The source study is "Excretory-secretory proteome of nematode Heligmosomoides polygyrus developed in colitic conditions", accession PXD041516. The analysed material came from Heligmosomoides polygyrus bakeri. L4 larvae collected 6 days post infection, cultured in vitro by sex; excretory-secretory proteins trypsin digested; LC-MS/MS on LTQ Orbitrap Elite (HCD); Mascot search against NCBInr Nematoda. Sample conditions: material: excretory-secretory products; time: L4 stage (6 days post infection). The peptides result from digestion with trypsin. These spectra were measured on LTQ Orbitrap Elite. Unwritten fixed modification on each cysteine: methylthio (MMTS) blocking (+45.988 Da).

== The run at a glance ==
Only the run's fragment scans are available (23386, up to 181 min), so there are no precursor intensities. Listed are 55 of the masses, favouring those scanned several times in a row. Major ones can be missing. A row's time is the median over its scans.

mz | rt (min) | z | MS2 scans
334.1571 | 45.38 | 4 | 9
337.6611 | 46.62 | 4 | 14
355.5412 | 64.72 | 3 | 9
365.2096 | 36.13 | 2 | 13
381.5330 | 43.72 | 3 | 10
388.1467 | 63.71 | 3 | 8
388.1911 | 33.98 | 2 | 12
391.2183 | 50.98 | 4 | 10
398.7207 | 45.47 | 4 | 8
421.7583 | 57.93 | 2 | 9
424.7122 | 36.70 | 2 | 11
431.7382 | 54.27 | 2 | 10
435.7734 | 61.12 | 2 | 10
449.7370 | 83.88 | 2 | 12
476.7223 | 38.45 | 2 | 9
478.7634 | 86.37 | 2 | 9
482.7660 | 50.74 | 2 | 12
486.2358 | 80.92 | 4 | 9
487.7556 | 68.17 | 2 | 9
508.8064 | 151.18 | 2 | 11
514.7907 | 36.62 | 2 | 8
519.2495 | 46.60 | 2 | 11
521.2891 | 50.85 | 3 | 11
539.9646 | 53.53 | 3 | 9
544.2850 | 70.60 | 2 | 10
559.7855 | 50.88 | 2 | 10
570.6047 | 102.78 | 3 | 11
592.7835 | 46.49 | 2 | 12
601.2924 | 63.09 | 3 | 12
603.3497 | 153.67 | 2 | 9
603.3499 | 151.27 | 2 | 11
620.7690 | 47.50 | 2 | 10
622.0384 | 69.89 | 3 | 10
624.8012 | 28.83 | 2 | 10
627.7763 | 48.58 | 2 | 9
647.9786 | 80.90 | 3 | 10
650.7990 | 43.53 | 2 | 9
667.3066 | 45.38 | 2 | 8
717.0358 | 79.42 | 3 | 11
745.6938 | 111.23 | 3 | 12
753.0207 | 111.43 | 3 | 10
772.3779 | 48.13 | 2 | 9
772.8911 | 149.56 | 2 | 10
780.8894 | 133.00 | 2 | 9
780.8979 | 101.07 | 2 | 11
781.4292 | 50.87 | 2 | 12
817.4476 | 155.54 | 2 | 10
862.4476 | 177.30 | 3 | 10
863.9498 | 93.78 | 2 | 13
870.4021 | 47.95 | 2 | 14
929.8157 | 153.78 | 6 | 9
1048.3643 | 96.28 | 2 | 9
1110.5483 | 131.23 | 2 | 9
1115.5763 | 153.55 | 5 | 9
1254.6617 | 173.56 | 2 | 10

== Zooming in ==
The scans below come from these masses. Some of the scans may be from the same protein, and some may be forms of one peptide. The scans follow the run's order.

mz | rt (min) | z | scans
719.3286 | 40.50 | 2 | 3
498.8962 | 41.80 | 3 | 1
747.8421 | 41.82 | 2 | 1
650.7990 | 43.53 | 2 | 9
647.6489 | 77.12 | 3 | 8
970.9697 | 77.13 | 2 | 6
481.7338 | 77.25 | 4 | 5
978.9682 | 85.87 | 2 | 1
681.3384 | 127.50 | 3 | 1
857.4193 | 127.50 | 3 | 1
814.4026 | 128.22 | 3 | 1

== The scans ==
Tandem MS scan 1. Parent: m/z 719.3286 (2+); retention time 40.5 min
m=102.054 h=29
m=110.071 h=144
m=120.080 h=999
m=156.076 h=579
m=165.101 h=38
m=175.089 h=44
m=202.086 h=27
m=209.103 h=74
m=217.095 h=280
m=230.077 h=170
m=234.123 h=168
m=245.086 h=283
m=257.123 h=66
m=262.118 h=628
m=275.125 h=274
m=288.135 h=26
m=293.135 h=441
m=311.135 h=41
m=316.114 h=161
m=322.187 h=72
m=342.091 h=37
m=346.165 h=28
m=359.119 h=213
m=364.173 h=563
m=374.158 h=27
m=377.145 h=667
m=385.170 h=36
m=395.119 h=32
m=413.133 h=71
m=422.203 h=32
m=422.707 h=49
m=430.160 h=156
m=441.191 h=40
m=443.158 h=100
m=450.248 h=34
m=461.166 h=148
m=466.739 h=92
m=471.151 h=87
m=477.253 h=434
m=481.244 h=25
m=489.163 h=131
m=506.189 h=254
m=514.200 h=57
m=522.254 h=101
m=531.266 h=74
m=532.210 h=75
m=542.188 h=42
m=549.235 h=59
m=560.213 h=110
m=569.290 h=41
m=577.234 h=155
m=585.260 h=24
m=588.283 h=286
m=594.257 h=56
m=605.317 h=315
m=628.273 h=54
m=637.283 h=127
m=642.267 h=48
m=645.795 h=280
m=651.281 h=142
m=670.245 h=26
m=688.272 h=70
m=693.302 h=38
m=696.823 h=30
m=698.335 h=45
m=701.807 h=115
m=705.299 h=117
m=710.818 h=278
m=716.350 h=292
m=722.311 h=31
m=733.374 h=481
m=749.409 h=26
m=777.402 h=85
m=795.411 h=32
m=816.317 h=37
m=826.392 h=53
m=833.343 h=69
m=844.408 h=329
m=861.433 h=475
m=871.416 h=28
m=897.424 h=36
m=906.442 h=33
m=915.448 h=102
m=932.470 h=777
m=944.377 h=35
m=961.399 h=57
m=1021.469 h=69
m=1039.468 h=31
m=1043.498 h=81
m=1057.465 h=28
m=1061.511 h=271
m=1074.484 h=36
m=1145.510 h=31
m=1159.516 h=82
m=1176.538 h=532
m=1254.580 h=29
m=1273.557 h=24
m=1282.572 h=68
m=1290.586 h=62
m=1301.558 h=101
Assigned peaks: 102.05 [imm(E)], 110.07 [imm(H)], 120.08 [imm(F)], 156.08 [y1], 209.10 [int(AH)], 230.08 [int(ND)], 234.12 [a2], 257.12 [int(QQ)], 262.12 [b2], 275.13 [y2-H2O], 293.14 [y2], 316.11 [int(DEA)], 322.19 [int(LAH)], 346.17 [y3-H2O], 359.12 [int(NDE)], 364.17 [y3], 377.15 [b3], 422.71 [y7-NH3++], 430.16 [int(NDEA)], 450.25 [int(QLAH)], 466.74 [y8++], 477.25 [y4], 489.16 [b4-NH3], 506.19 [b4], 522.25 [y9-H2O++], 588.28 [y5-NH3], 605.32 [y5], 637.28 [y11-NH3++], 645.80 [y11++], 710.82 [parent-NH3++], 716.35 [y6-NH3], 733.37 [y6], 816.32 [b7-NH3], 833.34 [b7], 844.41 [y7-NH3], 861.43 [y7], 915.45 [y8-NH3], 932.47 [y8], 944.38 [b8-NH3], 961.40 [b8], 1043.50 [y9-H2O], 1057.47 [b9-NH3], 1061.51 [y9], 1074.48 [b9], 1159.52 [y10-NH3], 1176.54 [y10], 1254.58 [a11], 1273.56 [y11-NH3], 1282.57 [b11], 1290.59 [y11]
Possible sequences: {"FNDEAQQQLAHH": "99%"}
Protein: GLOBIN domain-containing protein (HPBE_LOCUS8958, A0A183FNA3)

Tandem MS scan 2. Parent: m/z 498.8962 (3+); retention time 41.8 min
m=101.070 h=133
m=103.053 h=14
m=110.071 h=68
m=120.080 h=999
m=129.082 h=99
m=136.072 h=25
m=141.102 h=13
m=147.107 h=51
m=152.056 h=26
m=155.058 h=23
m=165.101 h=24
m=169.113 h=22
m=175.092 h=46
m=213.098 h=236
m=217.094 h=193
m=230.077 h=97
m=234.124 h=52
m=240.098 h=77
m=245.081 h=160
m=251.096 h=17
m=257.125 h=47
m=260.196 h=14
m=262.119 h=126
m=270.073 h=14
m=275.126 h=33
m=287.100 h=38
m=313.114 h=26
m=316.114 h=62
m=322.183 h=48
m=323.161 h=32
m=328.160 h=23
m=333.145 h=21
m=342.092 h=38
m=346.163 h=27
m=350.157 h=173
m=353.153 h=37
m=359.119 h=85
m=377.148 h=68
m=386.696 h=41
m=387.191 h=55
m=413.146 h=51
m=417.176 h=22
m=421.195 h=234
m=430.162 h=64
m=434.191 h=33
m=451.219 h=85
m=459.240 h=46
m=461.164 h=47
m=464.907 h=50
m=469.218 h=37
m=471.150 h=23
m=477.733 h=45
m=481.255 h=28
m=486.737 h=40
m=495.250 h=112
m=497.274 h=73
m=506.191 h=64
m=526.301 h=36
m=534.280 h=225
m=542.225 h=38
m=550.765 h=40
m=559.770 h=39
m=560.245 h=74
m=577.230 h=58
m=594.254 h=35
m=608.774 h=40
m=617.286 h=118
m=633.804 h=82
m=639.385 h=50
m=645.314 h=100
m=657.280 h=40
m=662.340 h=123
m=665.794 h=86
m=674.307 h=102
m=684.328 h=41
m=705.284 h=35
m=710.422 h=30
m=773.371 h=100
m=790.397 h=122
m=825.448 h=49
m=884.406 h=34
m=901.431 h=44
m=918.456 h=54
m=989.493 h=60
Against scan 1, the neutral mass is about 57.02 Da heavier. Shared peaks include that scan's b2, b3 and b4. Moved by the same mass: scan 1's y1 to 213.10 (y2 here), y2 to 350.16 (y3 here), y3 to 421.20 (y4 here), y4 to 534.28 (y5 here), y5 to 662.34 (y6 here).
Assigned peaks: 101.07 [imm(Q)], 110.07 [imm(H)], 120.08 [imm(F)], 213.10 [y2], 230.08 [int(ND)], 234.12 [a2], 257.13 [int(QQ)], 262.12 [b2], 275.13 [int(HH)], 316.11 [int(DEA)], 323.16 [y6-NH3++], 328.16 [int(AQQ)], 346.16 [int(AHH)], 350.16 [y3], 359.12 [int(NDE)], 377.15 [b3], 387.19 [y7-NH3++], 421.20 [y4], 451.22 [y8-NH3++], 486.74 [y9-NH3++], 495.25 [y9++], 506.19 [b4], 534.28 [y5], 550.77 [y10-H2O++], 559.77 [y10++], 577.23 [b5], 608.77 [y11-NH3++], 617.29 [y11++], 645.31 [y6-NH3], 662.34 [y6], 665.79 [y12-NH3++], 674.31 [y12++], 705.28 [b6], 773.37 [y7-NH3], 790.40 [y7], 901.43 [y8-NH3], 918.46 [y8], 989.49 [y9]
Possible sequences: {"FNDEAQQQLAHHG": "99%"}
Protein: GLOBIN domain-containing protein (HPBE_LOCUS8958, A0A183FNA3)

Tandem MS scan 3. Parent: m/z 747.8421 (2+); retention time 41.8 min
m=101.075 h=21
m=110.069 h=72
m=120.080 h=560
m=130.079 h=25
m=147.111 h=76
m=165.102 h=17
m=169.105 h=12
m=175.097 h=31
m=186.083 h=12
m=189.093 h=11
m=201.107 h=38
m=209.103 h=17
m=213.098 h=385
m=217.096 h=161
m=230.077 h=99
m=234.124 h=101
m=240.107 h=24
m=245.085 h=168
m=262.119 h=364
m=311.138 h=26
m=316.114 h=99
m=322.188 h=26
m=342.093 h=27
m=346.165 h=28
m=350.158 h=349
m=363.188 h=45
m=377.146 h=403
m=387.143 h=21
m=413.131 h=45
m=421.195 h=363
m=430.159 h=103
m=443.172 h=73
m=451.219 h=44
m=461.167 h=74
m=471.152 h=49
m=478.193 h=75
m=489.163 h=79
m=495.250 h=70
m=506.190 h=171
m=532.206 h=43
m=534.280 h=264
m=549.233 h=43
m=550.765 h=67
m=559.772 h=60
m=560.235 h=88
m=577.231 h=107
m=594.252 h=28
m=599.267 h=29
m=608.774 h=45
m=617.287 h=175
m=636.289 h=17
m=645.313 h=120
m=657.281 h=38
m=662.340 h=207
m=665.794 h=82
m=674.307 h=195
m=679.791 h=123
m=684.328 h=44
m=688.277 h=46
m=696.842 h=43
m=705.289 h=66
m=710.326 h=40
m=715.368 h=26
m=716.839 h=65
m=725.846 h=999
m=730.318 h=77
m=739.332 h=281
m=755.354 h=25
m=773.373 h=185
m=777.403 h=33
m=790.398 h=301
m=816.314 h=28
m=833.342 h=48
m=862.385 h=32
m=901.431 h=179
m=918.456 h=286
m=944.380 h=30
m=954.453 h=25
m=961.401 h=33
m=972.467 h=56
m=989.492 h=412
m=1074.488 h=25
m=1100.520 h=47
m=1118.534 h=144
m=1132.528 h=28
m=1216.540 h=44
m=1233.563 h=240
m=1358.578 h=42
Same neutral mass as scan 2, in a different charge state and at about the same time. The peaks in common include that scan's y6, y7, y8, y9, y9++, y10++, y11++ and y12++.
Assigned peaks: 120.08 [imm(F)], 209.10 [int(AH)], 213.10 [y2], 230.08 [int(ND)], 234.12 [a2], 262.12 [b2], 316.11 [int(DEA)], 322.19 [int(LAH)], 346.17 [int(AHH)], 350.16 [y3], 377.15 [b3], 421.20 [y4], 430.16 [int(NDEA)], 451.22 [y8-NH3++], 478.19 [a4], 489.16 [b4-NH3], 495.25 [y9++], 506.19 [b4], 534.28 [y5], 549.23 [a5], 550.77 [y10-H2O++], 559.77 [y10++], 577.23 [b5], 608.77 [y11-NH3++], 617.29 [y11++], 645.31 [y6-NH3], 662.34 [y6], 665.79 [y12-NH3++], 674.31 [y12++], 705.29 [b6], 710.33 [b12++], 739.33 [parent-NH3++], 773.37 [y7-NH3], 790.40 [y7], 816.31 [b7-NH3], 833.34 [b7], 901.43 [y8-NH3], 918.46 [y8], 944.38 [b8-NH3], 961.40 [b8], 972.47 [y9-NH3], 989.49 [y9], 1074.49 [b9], 1100.52 [y10-H2O], 1118.53 [y10], 1216.54 [y11-NH3], 1233.56 [y11]
Possible sequences: {"FNDEAQQQLAHHG": "99%"}
Protein: GLOBIN domain-containing protein (HPBE_LOCUS8958, A0A183FNA3)

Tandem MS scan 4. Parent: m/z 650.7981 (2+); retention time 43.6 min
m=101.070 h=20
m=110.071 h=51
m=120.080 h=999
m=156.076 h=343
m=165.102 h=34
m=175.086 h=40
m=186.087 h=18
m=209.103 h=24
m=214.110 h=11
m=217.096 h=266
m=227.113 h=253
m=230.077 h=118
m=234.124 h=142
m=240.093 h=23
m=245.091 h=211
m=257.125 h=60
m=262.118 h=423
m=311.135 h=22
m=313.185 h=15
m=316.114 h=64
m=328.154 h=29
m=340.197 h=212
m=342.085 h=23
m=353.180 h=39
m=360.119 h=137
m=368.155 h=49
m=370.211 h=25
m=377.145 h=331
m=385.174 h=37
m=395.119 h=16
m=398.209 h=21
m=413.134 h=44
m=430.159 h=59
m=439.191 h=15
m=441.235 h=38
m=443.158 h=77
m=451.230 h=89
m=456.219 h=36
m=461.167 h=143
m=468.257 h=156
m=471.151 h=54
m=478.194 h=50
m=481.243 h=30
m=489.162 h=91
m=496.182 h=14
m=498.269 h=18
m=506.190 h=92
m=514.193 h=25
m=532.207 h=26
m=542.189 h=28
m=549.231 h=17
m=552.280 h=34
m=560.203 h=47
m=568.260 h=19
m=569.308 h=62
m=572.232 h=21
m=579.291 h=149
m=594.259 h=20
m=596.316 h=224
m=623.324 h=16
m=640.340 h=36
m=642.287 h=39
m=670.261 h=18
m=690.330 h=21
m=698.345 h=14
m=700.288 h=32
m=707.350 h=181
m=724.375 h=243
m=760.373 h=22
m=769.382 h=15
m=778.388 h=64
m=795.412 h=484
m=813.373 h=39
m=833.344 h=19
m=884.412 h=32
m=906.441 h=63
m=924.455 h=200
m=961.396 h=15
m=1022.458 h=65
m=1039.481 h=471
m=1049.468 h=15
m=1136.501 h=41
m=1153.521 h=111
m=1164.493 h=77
Against scan 1, this peptide measures about 137.06 Da lighter. Shared peaks include that scan's b2, b3, b4, b7, b8 and y1. Shifted by that mass: that scan's y3 to 227.11 (y2 here), y4 to 340.20 (y3 here), y5 to 468.26 (y4 here), y6 to 596.32 (y5 here), y7 to 724.38 (y6 here).
Assigned peaks: 101.07 [imm(Q)], 110.07 [imm(H)], 120.08 [imm(F)], 156.08 [y1], 209.10 [y2-H2O], 227.11 [y2], 230.08 [int(ND)], 234.12 [a2], 245.09 [b2-NH3], 257.13 [int(QQ)], 262.12 [b2], 313.19 [int(QLA)], 316.11 [int(DEA)], 340.20 [y3], 360.12 [b3-NH3], 370.21 [int(QQL)], 377.15 [b3], 398.21 [y7++], 430.16 [int(NDEA)], 451.23 [y4-NH3], 456.22 [int(AQQQ)], 468.26 [y4], 478.19 [a4], 489.16 [b4-NH3], 498.27 [int(QQQL)], 506.19 [b4], 560.20 [b5-NH3], 568.26 [y10-H2O++], 579.29 [y5-NH3], 596.32 [y5], 642.29 [parent-NH3++], 707.35 [y6-NH3], 724.38 [y6], 778.39 [y7-NH3], 795.41 [y7], 833.34 [b7], 906.44 [y8-H2O], 924.46 [y8], 961.40 [b8], 1022.46 [y9-NH3], 1039.48 [y9], 1136.50 [y10-NH3], 1153.52 [y10]
Possible sequences: {"FNDEAQQQLAH": "99%"}
Protein: GLOBIN domain-containing protein (HPBE_LOCUS8958, A0A183FNA3)

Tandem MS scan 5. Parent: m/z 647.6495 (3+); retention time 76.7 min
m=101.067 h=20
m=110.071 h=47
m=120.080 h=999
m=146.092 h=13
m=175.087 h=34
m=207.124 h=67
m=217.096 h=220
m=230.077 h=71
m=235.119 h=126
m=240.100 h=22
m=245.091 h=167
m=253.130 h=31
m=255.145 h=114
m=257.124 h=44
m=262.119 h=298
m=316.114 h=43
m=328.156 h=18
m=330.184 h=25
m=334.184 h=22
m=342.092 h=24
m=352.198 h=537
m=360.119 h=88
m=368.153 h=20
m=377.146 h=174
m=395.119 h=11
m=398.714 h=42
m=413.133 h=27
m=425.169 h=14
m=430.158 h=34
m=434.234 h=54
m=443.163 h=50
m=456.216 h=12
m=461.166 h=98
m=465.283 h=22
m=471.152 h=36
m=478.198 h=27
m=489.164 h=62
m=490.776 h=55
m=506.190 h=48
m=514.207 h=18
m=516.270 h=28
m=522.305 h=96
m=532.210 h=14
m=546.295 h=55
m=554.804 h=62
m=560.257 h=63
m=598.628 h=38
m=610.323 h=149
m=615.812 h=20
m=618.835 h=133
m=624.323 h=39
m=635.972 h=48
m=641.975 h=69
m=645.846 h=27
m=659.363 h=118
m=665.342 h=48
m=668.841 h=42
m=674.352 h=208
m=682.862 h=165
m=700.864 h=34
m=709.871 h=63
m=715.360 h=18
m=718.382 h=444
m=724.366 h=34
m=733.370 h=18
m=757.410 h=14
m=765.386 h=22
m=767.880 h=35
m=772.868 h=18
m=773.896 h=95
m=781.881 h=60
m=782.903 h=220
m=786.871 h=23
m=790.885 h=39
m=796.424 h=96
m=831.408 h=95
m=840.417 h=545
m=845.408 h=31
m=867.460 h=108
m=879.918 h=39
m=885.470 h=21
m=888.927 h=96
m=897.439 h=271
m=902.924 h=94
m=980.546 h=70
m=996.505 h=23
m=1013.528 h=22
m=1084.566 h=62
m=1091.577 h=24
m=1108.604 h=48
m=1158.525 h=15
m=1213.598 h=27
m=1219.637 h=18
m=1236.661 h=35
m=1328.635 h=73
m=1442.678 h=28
Compared with scan 3, this peptide measures about 446.26 Da heavier. The peaks in common include that scan's b2, b3 and b4. Moved by the same mass: that scan's y2 to 659.36 (y6 here), y3 to 796.42 (y7 here), y4 to 867.46 (y8 here), y5 to 980.55 (y9 here), y6 to 1108.60 (y10 here).
Assigned peaks: 110.07 [imm(H)], 120.08 [imm(F)], 207.12 [int(PH-CO)], 230.08 [int(ND)], 235.12 [int(PH)], 245.09 [b2-NH3], 255.15 [y2], 257.12 [int(QQ)], 262.12 [b2], 316.11 [int(DEA)], 330.18 [y6++], 352.20 [y3], 360.12 [b3-NH3], 377.15 [b3], 398.71 [y7++], 430.16 [int(NDEA)], 434.23 [y8++], 465.28 [y4], 489.16 [b4-NH3], 490.78 [y9++], 506.19 [b4], 522.31 [y5], 546.30 [y10-NH3++], 554.80 [y10++], 598.63 [y16+++], 610.32 [y11-NH3++], 618.84 [y11++], 641.98 [parent-NH3+++], 659.36 [y6], 674.35 [y12-NH3++], 682.86 [y12++], 709.87 [y13-NH3++], 718.38 [y13++], 773.90 [y14-H2O++], 782.90 [y14++], 786.87 [b14-NH3++], 796.42 [y7], 831.41 [y15-H2O++], 840.42 [y15++], 867.46 [y8], 888.93 [y16-NH3++], 897.44 [y16++], 980.55 [y9], 1091.58 [y10-NH3], 1108.60 [y10], 1219.64 [y11-NH3], 1236.66 [y11]
Possible sequences: {"FNDEAQQQLAHHGLPHV": "99%"}
Protein: GLOBIN domain-containing protein (HPBE_LOCUS8958, A0A183FNA3)

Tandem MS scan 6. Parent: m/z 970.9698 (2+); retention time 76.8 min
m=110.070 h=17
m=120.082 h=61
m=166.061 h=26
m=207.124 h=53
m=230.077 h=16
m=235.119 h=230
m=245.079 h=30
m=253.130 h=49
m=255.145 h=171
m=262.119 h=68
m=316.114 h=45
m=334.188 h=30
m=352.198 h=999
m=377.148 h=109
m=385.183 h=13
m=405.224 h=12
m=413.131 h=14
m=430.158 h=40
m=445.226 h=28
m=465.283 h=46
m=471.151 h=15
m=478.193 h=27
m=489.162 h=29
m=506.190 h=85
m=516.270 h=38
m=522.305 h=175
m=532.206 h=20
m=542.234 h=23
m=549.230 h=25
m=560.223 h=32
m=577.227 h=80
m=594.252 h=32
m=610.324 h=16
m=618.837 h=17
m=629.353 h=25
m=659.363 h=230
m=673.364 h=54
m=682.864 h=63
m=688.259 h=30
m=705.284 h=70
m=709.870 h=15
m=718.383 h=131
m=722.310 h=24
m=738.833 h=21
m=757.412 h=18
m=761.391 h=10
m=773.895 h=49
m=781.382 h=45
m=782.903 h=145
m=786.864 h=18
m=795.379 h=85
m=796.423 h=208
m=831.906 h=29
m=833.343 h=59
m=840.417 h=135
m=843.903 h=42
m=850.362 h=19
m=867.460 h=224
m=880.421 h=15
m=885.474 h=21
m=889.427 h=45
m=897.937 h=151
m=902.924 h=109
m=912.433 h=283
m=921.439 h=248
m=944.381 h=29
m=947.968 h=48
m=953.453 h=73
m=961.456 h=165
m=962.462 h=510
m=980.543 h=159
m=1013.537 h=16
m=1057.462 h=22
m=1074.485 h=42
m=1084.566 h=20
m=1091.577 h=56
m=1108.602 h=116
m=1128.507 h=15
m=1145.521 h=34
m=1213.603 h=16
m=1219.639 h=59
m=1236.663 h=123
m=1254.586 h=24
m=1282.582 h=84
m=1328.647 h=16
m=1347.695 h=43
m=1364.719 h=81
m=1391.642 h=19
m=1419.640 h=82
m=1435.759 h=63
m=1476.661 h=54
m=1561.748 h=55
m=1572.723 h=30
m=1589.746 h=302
Same neutral mass as scan 5, in a different charge state and at about the same time. Shared peaks include scan 5's y9, y10, y11, y11++, y12++, y13++, y14++ and y15++.
Assigned peaks: 110.07 [imm(H)], 120.08 [imm(F)], 207.12 [int(PH-CO)], 230.08 [int(ND)], 235.12 [int(PH)], 245.08 [int(DE)], 255.15 [y2], 262.12 [b2], 316.11 [int(DEA)], 334.19 [y3-H2O], 352.20 [y3], 377.15 [b3], 385.18 [int(QQQ)], 405.22 [int(HGLP)], 430.16 [int(NDEA)], 465.28 [y4], 478.19 [a4], 489.16 [b4-NH3], 506.19 [b4], 522.31 [y5], 549.23 [a5], 577.23 [b5], 610.32 [y11-NH3++], 618.84 [y11++], 659.36 [y6], 682.86 [y12++], 688.26 [b6-NH3], 705.28 [b6], 709.87 [y13-NH3++], 718.38 [y13++], 738.83 [b13++], 773.90 [y14-H2O++], 782.90 [y14++], 786.86 [b14-NH3++], 795.38 [b14++], 796.42 [y7], 831.91 [y15-NH3++], 833.34 [b7], 840.42 [y15++], 843.90 [b15++], 867.46 [y8], 912.43 [b16++], 944.38 [b8-NH3], 962.46 [parent-NH3++], 980.54 [y9], 1057.46 [b9-NH3], 1074.49 [b9], 1091.58 [y10-NH3], 1108.60 [y10], 1128.51 [b10-NH3], 1145.52 [b10], 1219.64 [y11-NH3], 1236.66 [y11], 1254.59 [a11], 1282.58 [b11], 1347.70 [y12-NH3], 1364.72 [y12], 1391.64 [a12], 1419.64 [b12], 1435.76 [y13], 1476.66 [b13], 1561.75 [a14], 1572.72 [b14-NH3], 1589.75 [b14]
Possible sequences: {"FNDEAQQQLAHHGLPHV": "99%"}
Protein: GLOBIN domain-containing protein (HPBE_LOCUS8958, A0A183FNA3)

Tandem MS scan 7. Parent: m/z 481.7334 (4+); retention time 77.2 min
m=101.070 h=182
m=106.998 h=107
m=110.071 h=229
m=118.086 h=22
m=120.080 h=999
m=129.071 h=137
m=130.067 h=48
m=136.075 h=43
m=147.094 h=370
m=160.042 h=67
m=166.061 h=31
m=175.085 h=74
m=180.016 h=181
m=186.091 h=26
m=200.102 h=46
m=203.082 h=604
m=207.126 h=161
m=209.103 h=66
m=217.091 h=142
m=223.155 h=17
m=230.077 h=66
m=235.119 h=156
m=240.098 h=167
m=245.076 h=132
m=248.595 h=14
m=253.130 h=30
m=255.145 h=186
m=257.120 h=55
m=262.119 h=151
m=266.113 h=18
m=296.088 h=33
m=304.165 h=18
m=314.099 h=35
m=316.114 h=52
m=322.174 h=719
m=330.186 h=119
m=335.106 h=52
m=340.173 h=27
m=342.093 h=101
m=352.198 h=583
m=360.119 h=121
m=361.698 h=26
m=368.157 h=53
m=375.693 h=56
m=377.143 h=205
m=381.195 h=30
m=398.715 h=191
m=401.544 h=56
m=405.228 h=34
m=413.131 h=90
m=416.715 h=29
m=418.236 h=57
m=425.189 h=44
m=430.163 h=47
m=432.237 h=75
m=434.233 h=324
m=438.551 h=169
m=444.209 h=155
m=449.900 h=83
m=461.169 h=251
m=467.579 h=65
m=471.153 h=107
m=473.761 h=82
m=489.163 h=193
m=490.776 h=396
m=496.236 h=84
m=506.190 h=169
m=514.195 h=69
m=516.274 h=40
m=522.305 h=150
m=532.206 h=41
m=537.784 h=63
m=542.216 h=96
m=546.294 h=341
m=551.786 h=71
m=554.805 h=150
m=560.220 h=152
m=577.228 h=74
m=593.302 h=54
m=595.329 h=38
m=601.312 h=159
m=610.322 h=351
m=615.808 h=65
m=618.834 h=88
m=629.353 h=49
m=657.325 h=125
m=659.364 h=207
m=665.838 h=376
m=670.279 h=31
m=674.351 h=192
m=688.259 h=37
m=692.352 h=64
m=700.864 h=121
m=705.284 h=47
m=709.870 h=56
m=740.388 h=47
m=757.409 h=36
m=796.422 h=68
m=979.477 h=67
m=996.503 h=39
Assigned peaks: 101.07 [imm(Q)], 110.07 [imm(H)], 118.09 [y1], 120.08 [imm(F)], 200.10 [int(AQ)], 207.13 [int(PH-CO)], 209.10 [int(AH)], 230.08 [int(ND)], 235.12 [int(PH)], 240.10 [int(QQ(-17.03))], 245.08 [int(DE)], 255.15 [y2], 262.12 [b2], 316.11 [int(DEA)], 330.19 [y6++], 352.20 [y3], 360.12 [b3-NH3], 368.16 [int(QQ(-17.03)Q)], 377.14 [b3], 398.72 [y7++], 405.23 [int(HGLP)], 434.23 [y8++], 449.90 [y12+++], 489.16 [b4-NH3], 490.78 [y9++], 506.19 [b4], 522.31 [y5], 546.29 [y10-NH3++], 554.81 [y10++], 577.23 [b5], 610.32 [y11++], 659.36 [y6], 665.84 [y12-NH3++], 674.35 [y12++], 688.26 [b6-NH3], 705.28 [b6], 709.87 [y13++], 796.42 [y7]
Possible sequences: {"FNDEAQQ(-17.03)QLAHHGLPHV": "40%", "FNDEAQQQ(-17.03)LAHHGLPHV": "30%", "FNDEAQ(-17.03)QQLAHHGLPHV": "5%"}
These differ only in where the modification sits.
Protein: GLOBIN domain-containing protein (HPBE_LOCUS8958, A0A183FNA3), if the peptide is right

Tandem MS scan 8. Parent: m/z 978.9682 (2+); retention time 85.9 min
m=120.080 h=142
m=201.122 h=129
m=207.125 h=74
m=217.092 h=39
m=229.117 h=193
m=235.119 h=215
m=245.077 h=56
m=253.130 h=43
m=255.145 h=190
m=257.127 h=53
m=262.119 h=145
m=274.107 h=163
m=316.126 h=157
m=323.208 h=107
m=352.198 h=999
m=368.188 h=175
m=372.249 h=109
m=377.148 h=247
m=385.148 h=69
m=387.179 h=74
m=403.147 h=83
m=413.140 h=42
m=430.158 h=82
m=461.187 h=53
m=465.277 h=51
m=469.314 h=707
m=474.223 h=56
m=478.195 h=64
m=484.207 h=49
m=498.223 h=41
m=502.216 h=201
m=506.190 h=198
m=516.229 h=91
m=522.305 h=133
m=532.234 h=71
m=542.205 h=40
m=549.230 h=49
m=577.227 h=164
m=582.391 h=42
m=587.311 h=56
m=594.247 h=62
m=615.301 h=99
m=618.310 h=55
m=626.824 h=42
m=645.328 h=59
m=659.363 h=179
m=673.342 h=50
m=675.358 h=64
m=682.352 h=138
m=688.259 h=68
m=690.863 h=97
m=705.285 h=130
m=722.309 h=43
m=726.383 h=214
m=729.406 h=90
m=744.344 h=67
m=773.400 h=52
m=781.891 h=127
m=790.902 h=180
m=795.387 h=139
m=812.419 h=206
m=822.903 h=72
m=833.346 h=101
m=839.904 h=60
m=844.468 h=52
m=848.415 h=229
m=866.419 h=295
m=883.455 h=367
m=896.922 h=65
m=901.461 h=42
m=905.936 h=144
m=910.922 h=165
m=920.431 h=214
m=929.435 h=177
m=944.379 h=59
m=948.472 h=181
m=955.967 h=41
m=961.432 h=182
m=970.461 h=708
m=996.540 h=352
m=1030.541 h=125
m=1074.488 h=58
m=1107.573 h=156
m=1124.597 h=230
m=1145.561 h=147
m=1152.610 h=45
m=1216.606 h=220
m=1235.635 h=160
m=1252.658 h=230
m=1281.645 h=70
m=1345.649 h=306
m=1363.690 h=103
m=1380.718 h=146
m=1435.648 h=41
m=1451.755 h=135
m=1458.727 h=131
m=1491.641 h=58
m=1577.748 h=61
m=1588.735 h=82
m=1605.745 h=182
Assigned peaks: 120.08 [imm(F)], 207.13 [int(PH-CO)], 235.12 [int(PH)], 245.08 [int(DE)], 255.15 [y2], 257.13 [int(QQ)], 262.12 [b2], 352.20 [y3], 377.15 [b3], 430.16 [int(NDEA)], 478.20 [a4], 506.19 [b4], 522.31 [y5], 549.23 [a5], 577.23 [b5], 659.36 [y6], 682.35 [y12-NH3++], 688.26 [b6-NH3], 690.86 [y12++], 705.29 [b6], 726.38 [y13++], 781.89 [y14-H2O++], 790.90 [y14++], 812.42 [y7], 833.35 [b7], 839.90 [y15-NH3++], 848.42 [y15++], 883.46 [y8], 896.92 [y16-NH3++], 920.43 [b16++], 944.38 [b8-NH3], 970.46 [parent-NH3++], 996.54 [y9], 1074.49 [b9], 1107.57 [y10-NH3], 1124.60 [y10], 1235.64 [y11-NH3], 1252.66 [y11], 1363.69 [y12-NH3], 1380.72 [y12], 1435.65 [b12], 1451.76 [y13], 1577.75 [a14], 1605.75 [b14]
Possible sequences: {"FNDEAQQQLAH(+15.99)HGLPHV": "45%", "FNDEAQQQLAHH(+15.99)GLPHV": "25%"}
These differ only in where the modification sits.
Protein: GLOBIN domain-containing protein (HPBE_LOCUS8958, A0A183FNA3), if the peptide is right

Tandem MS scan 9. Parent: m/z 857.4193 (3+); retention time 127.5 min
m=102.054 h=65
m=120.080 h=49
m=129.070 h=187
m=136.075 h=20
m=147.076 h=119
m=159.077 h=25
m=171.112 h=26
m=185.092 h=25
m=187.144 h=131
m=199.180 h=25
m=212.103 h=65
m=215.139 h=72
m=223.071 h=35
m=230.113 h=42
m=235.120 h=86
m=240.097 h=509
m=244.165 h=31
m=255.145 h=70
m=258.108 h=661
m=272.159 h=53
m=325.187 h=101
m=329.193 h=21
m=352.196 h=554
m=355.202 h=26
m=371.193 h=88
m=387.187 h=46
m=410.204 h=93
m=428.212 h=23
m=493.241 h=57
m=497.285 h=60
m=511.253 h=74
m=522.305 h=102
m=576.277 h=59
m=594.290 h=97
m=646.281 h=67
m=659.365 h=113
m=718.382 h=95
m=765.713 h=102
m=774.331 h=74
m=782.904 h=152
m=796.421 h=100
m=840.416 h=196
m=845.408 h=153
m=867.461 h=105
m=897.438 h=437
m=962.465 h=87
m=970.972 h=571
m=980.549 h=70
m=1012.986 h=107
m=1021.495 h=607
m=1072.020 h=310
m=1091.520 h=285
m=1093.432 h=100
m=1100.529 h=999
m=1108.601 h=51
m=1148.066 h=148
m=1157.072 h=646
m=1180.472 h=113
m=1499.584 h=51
Relative to scan 5, this peptide measures about 629.31 Da heavier. Shared peaks include scan 5's y7, y8, y9, y10, y13++, y14++, y15++ and y16++.
Assigned peaks: 102.05 [a1], 120.08 [imm(F)], 159.08 [int(GT)], 171.11 [int(LG)], 230.11 [a2], 235.12 [int(PH)], 240.10 [b2-H2O], 255.15 [y2], 258.11 [b2], 272.16 [int(LGT)], 352.20 [y3], 371.19 [b3], 410.20 [b4-H2O], 428.21 [b4], 511.25 [b5-H2O], 522.31 [y5], 659.37 [y6], 718.38 [y13++], 782.90 [y14++], 796.42 [y7], 840.42 [y15++], 867.46 [y8], 897.44 [y16++], 962.47 [y17-NH3++], 970.97 [y17++], 980.55 [y9], 1012.99 [y18-NH3++], 1021.50 [y18++], 1072.02 [y19++], 1091.52 [y20-H2O++], 1100.53 [y20++], 1108.60 [y10], 1148.07 [y21-H2O++], 1157.07 [y21++]
Possible sequences: {"EQLGTTFNDEAQQQLAHHGLPHV": "99%"}
Protein: GLOBIN domain-containing protein (HPBE_LOCUS8958, A0A183FNA3)

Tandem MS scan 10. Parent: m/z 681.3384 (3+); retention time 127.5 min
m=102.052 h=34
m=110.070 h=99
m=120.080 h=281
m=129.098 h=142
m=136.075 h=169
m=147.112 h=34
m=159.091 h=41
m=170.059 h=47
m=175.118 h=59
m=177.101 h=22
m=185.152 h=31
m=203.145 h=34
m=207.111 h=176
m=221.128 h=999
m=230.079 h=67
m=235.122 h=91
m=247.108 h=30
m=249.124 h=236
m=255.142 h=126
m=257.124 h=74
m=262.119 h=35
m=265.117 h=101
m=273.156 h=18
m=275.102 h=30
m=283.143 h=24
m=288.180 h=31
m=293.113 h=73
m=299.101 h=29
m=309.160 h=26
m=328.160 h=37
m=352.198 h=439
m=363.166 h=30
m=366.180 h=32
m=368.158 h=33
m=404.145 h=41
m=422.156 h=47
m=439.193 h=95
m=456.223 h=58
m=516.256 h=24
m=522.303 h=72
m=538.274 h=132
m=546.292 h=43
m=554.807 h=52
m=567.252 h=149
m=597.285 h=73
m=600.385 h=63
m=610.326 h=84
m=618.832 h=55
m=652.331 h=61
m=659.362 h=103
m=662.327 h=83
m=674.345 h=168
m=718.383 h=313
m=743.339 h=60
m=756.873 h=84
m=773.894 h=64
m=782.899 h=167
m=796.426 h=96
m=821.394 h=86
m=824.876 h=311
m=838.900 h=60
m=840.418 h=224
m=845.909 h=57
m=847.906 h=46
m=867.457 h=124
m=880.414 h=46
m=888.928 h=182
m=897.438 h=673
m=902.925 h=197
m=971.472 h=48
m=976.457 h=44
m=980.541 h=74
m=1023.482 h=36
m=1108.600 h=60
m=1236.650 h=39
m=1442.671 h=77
Relative to scan 5, this peptide measures about 101.07 Da heavier. The peaks in common include scan 5's y10, y10++, y11, y11++, y13++, y14++, y15++ and y16++.
Assigned peaks: 110.07 [imm(H)], 120.08 [imm(F)], 221.13 [a2], 230.08 [int(ND)], 249.12 [b2], 255.14 [y2], 257.12 [int(QQ)], 262.12 [int(FN)], 328.16 [int(AQQ)], 352.20 [y3], 363.17 [b3], 456.22 [int(AQQQ)], 522.30 [y5], 546.29 [y10-NH3++], 554.81 [y10++], 610.33 [y11-NH3++], 618.83 [y11++], 659.36 [y6], 674.35 [y12-NH3++], 718.38 [y13++], 773.89 [y14-H2O++], 782.90 [y14++], 796.43 [y7], 840.42 [y15++], 845.91 [b15++], 867.46 [y8], 888.93 [y16-NH3++], 897.44 [y16++], 980.54 [y9], 1108.60 [y10], 1236.65 [y11]
Possible sequences: {"TFNDEAQQQLAHHGLPHV": "90%"}
Protein: GLOBIN domain-containing protein (HPBE_LOCUS8958, A0A183FNA3)

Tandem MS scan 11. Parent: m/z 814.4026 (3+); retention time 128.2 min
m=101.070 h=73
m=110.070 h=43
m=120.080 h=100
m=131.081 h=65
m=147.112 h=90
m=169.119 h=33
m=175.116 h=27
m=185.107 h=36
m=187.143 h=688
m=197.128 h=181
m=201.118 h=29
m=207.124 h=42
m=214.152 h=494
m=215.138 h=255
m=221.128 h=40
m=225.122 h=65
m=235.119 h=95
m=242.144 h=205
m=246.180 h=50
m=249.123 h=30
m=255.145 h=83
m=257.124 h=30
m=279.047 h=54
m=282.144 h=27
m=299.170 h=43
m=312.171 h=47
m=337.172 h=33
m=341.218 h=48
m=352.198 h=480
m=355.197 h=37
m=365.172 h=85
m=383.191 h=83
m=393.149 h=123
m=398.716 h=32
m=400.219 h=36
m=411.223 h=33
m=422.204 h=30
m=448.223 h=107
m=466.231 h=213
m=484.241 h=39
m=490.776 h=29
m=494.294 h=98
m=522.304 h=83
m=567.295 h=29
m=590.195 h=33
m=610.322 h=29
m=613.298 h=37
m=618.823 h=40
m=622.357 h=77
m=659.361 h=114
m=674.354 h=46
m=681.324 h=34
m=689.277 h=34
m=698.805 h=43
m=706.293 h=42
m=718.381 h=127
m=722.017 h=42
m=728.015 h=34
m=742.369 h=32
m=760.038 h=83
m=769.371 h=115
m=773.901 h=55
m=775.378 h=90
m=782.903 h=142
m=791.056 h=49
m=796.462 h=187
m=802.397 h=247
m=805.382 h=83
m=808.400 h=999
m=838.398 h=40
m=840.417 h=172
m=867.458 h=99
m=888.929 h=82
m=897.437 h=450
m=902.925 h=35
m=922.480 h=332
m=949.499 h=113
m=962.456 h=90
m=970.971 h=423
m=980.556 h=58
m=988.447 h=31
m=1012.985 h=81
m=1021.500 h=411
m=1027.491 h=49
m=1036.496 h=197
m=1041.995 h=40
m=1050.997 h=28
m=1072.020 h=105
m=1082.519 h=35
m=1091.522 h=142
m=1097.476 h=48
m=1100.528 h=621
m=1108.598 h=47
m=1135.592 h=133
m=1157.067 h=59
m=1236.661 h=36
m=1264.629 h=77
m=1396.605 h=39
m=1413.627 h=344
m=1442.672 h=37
Against scan 9, the neutral mass is about 129.05 Da lighter. Recurring here: that scan's y14++, y15++, y16++, y17++, y18++, y19++, y20++ and y21++. Shifted by that mass: that scan's b4 to 299.17 (b3 here).
Assigned peaks: 101.07 [a1], 110.07 [imm(H)], 120.08 [imm(F)], 207.12 [int(PH-CO)], 221.13 [int(TF-CO)], 225.12 [b2-NH3], 235.12 [int(PH)], 249.12 [int(TF)], 255.15 [y2], 257.12 [int(QQ)], 282.14 [b3-NH3], 299.17 [b3], 352.20 [y3], 383.19 [b4-NH3], 398.72 [y7++], 400.22 [b4], 484.24 [b5-NH3], 490.78 [y9++], 522.30 [y5], 610.32 [y11-NH3++], 659.36 [y6], 674.35 [y12-NH3++], 718.38 [y13++], 773.90 [y14-H2O++], 782.90 [y14++], 808.40 [parent-H2O+++], 840.42 [y15++], 867.46 [y8], 888.93 [y16-NH3++], 897.44 [y16++], 962.46 [y17-NH3++], 970.97 [y17++], 1012.99 [y18-NH3++], 1021.50 [y18++], 1036.50 [b19-H2O++], 1072.02 [y19++], 1091.52 [y20-H2O++], 1100.53 [y20++], 1108.60 [y10], 1157.07 [y21++], 1236.66 [y11]
Possible sequences: {"QLGTTFNDEAQQQLAHHGLPHV": "99%"}
Protein: GLOBIN domain-containing protein (HPBE_LOCUS8958, A0A183FNA3)

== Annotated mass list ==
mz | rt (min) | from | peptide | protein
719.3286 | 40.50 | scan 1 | FNDEAQQQLAHH | GLOBIN domain-containing protein (A0A183FNA3)
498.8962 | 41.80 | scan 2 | FNDEAQQQLAHHG | GLOBIN domain-containing protein (A0A183FNA3)
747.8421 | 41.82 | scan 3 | FNDEAQQQLAHHG | GLOBIN domain-containing protein (A0A183FNA3)
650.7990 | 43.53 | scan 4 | FNDEAQQQLAH | GLOBIN domain-containing protein (A0A183FNA3)
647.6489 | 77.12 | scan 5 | FNDEAQQQLAHHGLPHV | GLOBIN domain-containing protein (A0A183FNA3)
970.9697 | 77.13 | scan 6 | FNDEAQQQLAHHGLPHV | GLOBIN domain-containing protein (A0A183FNA3)
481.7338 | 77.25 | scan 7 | FNDEAQQ(-17.03)QLAHHGLPHV (only a guess) | GLOBIN domain-containing protein (A0A183FNA3), if the peptide is right
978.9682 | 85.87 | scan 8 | FNDEAQQQLAH(+15.99)HGLPHV (only a guess) | GLOBIN domain-containing protein (A0A183FNA3), if the peptide is right
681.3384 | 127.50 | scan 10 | TFNDEAQQQLAHHGLPHV | GLOBIN domain-containing protein (A0A183FNA3)
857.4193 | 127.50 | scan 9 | EQLGTTFNDEAQQQLAHHGLPHV | GLOBIN domain-containing protein (A0A183FNA3)
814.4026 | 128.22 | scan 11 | QLGTTFNDEAQQQLAHHGLPHV | GLOBIN domain-containing protein (A0A183FNA3)

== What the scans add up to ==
- Scans 1, 2, 3, 4, 5, 6, 9, 10 and 11: 7 peptides of GLOBIN domain-containing protein (HPBE_LOCUS8958, A0A183FNA3). These scans cover residues 154-176 of its 176 residues. Scans 7 and 8 may belong here too.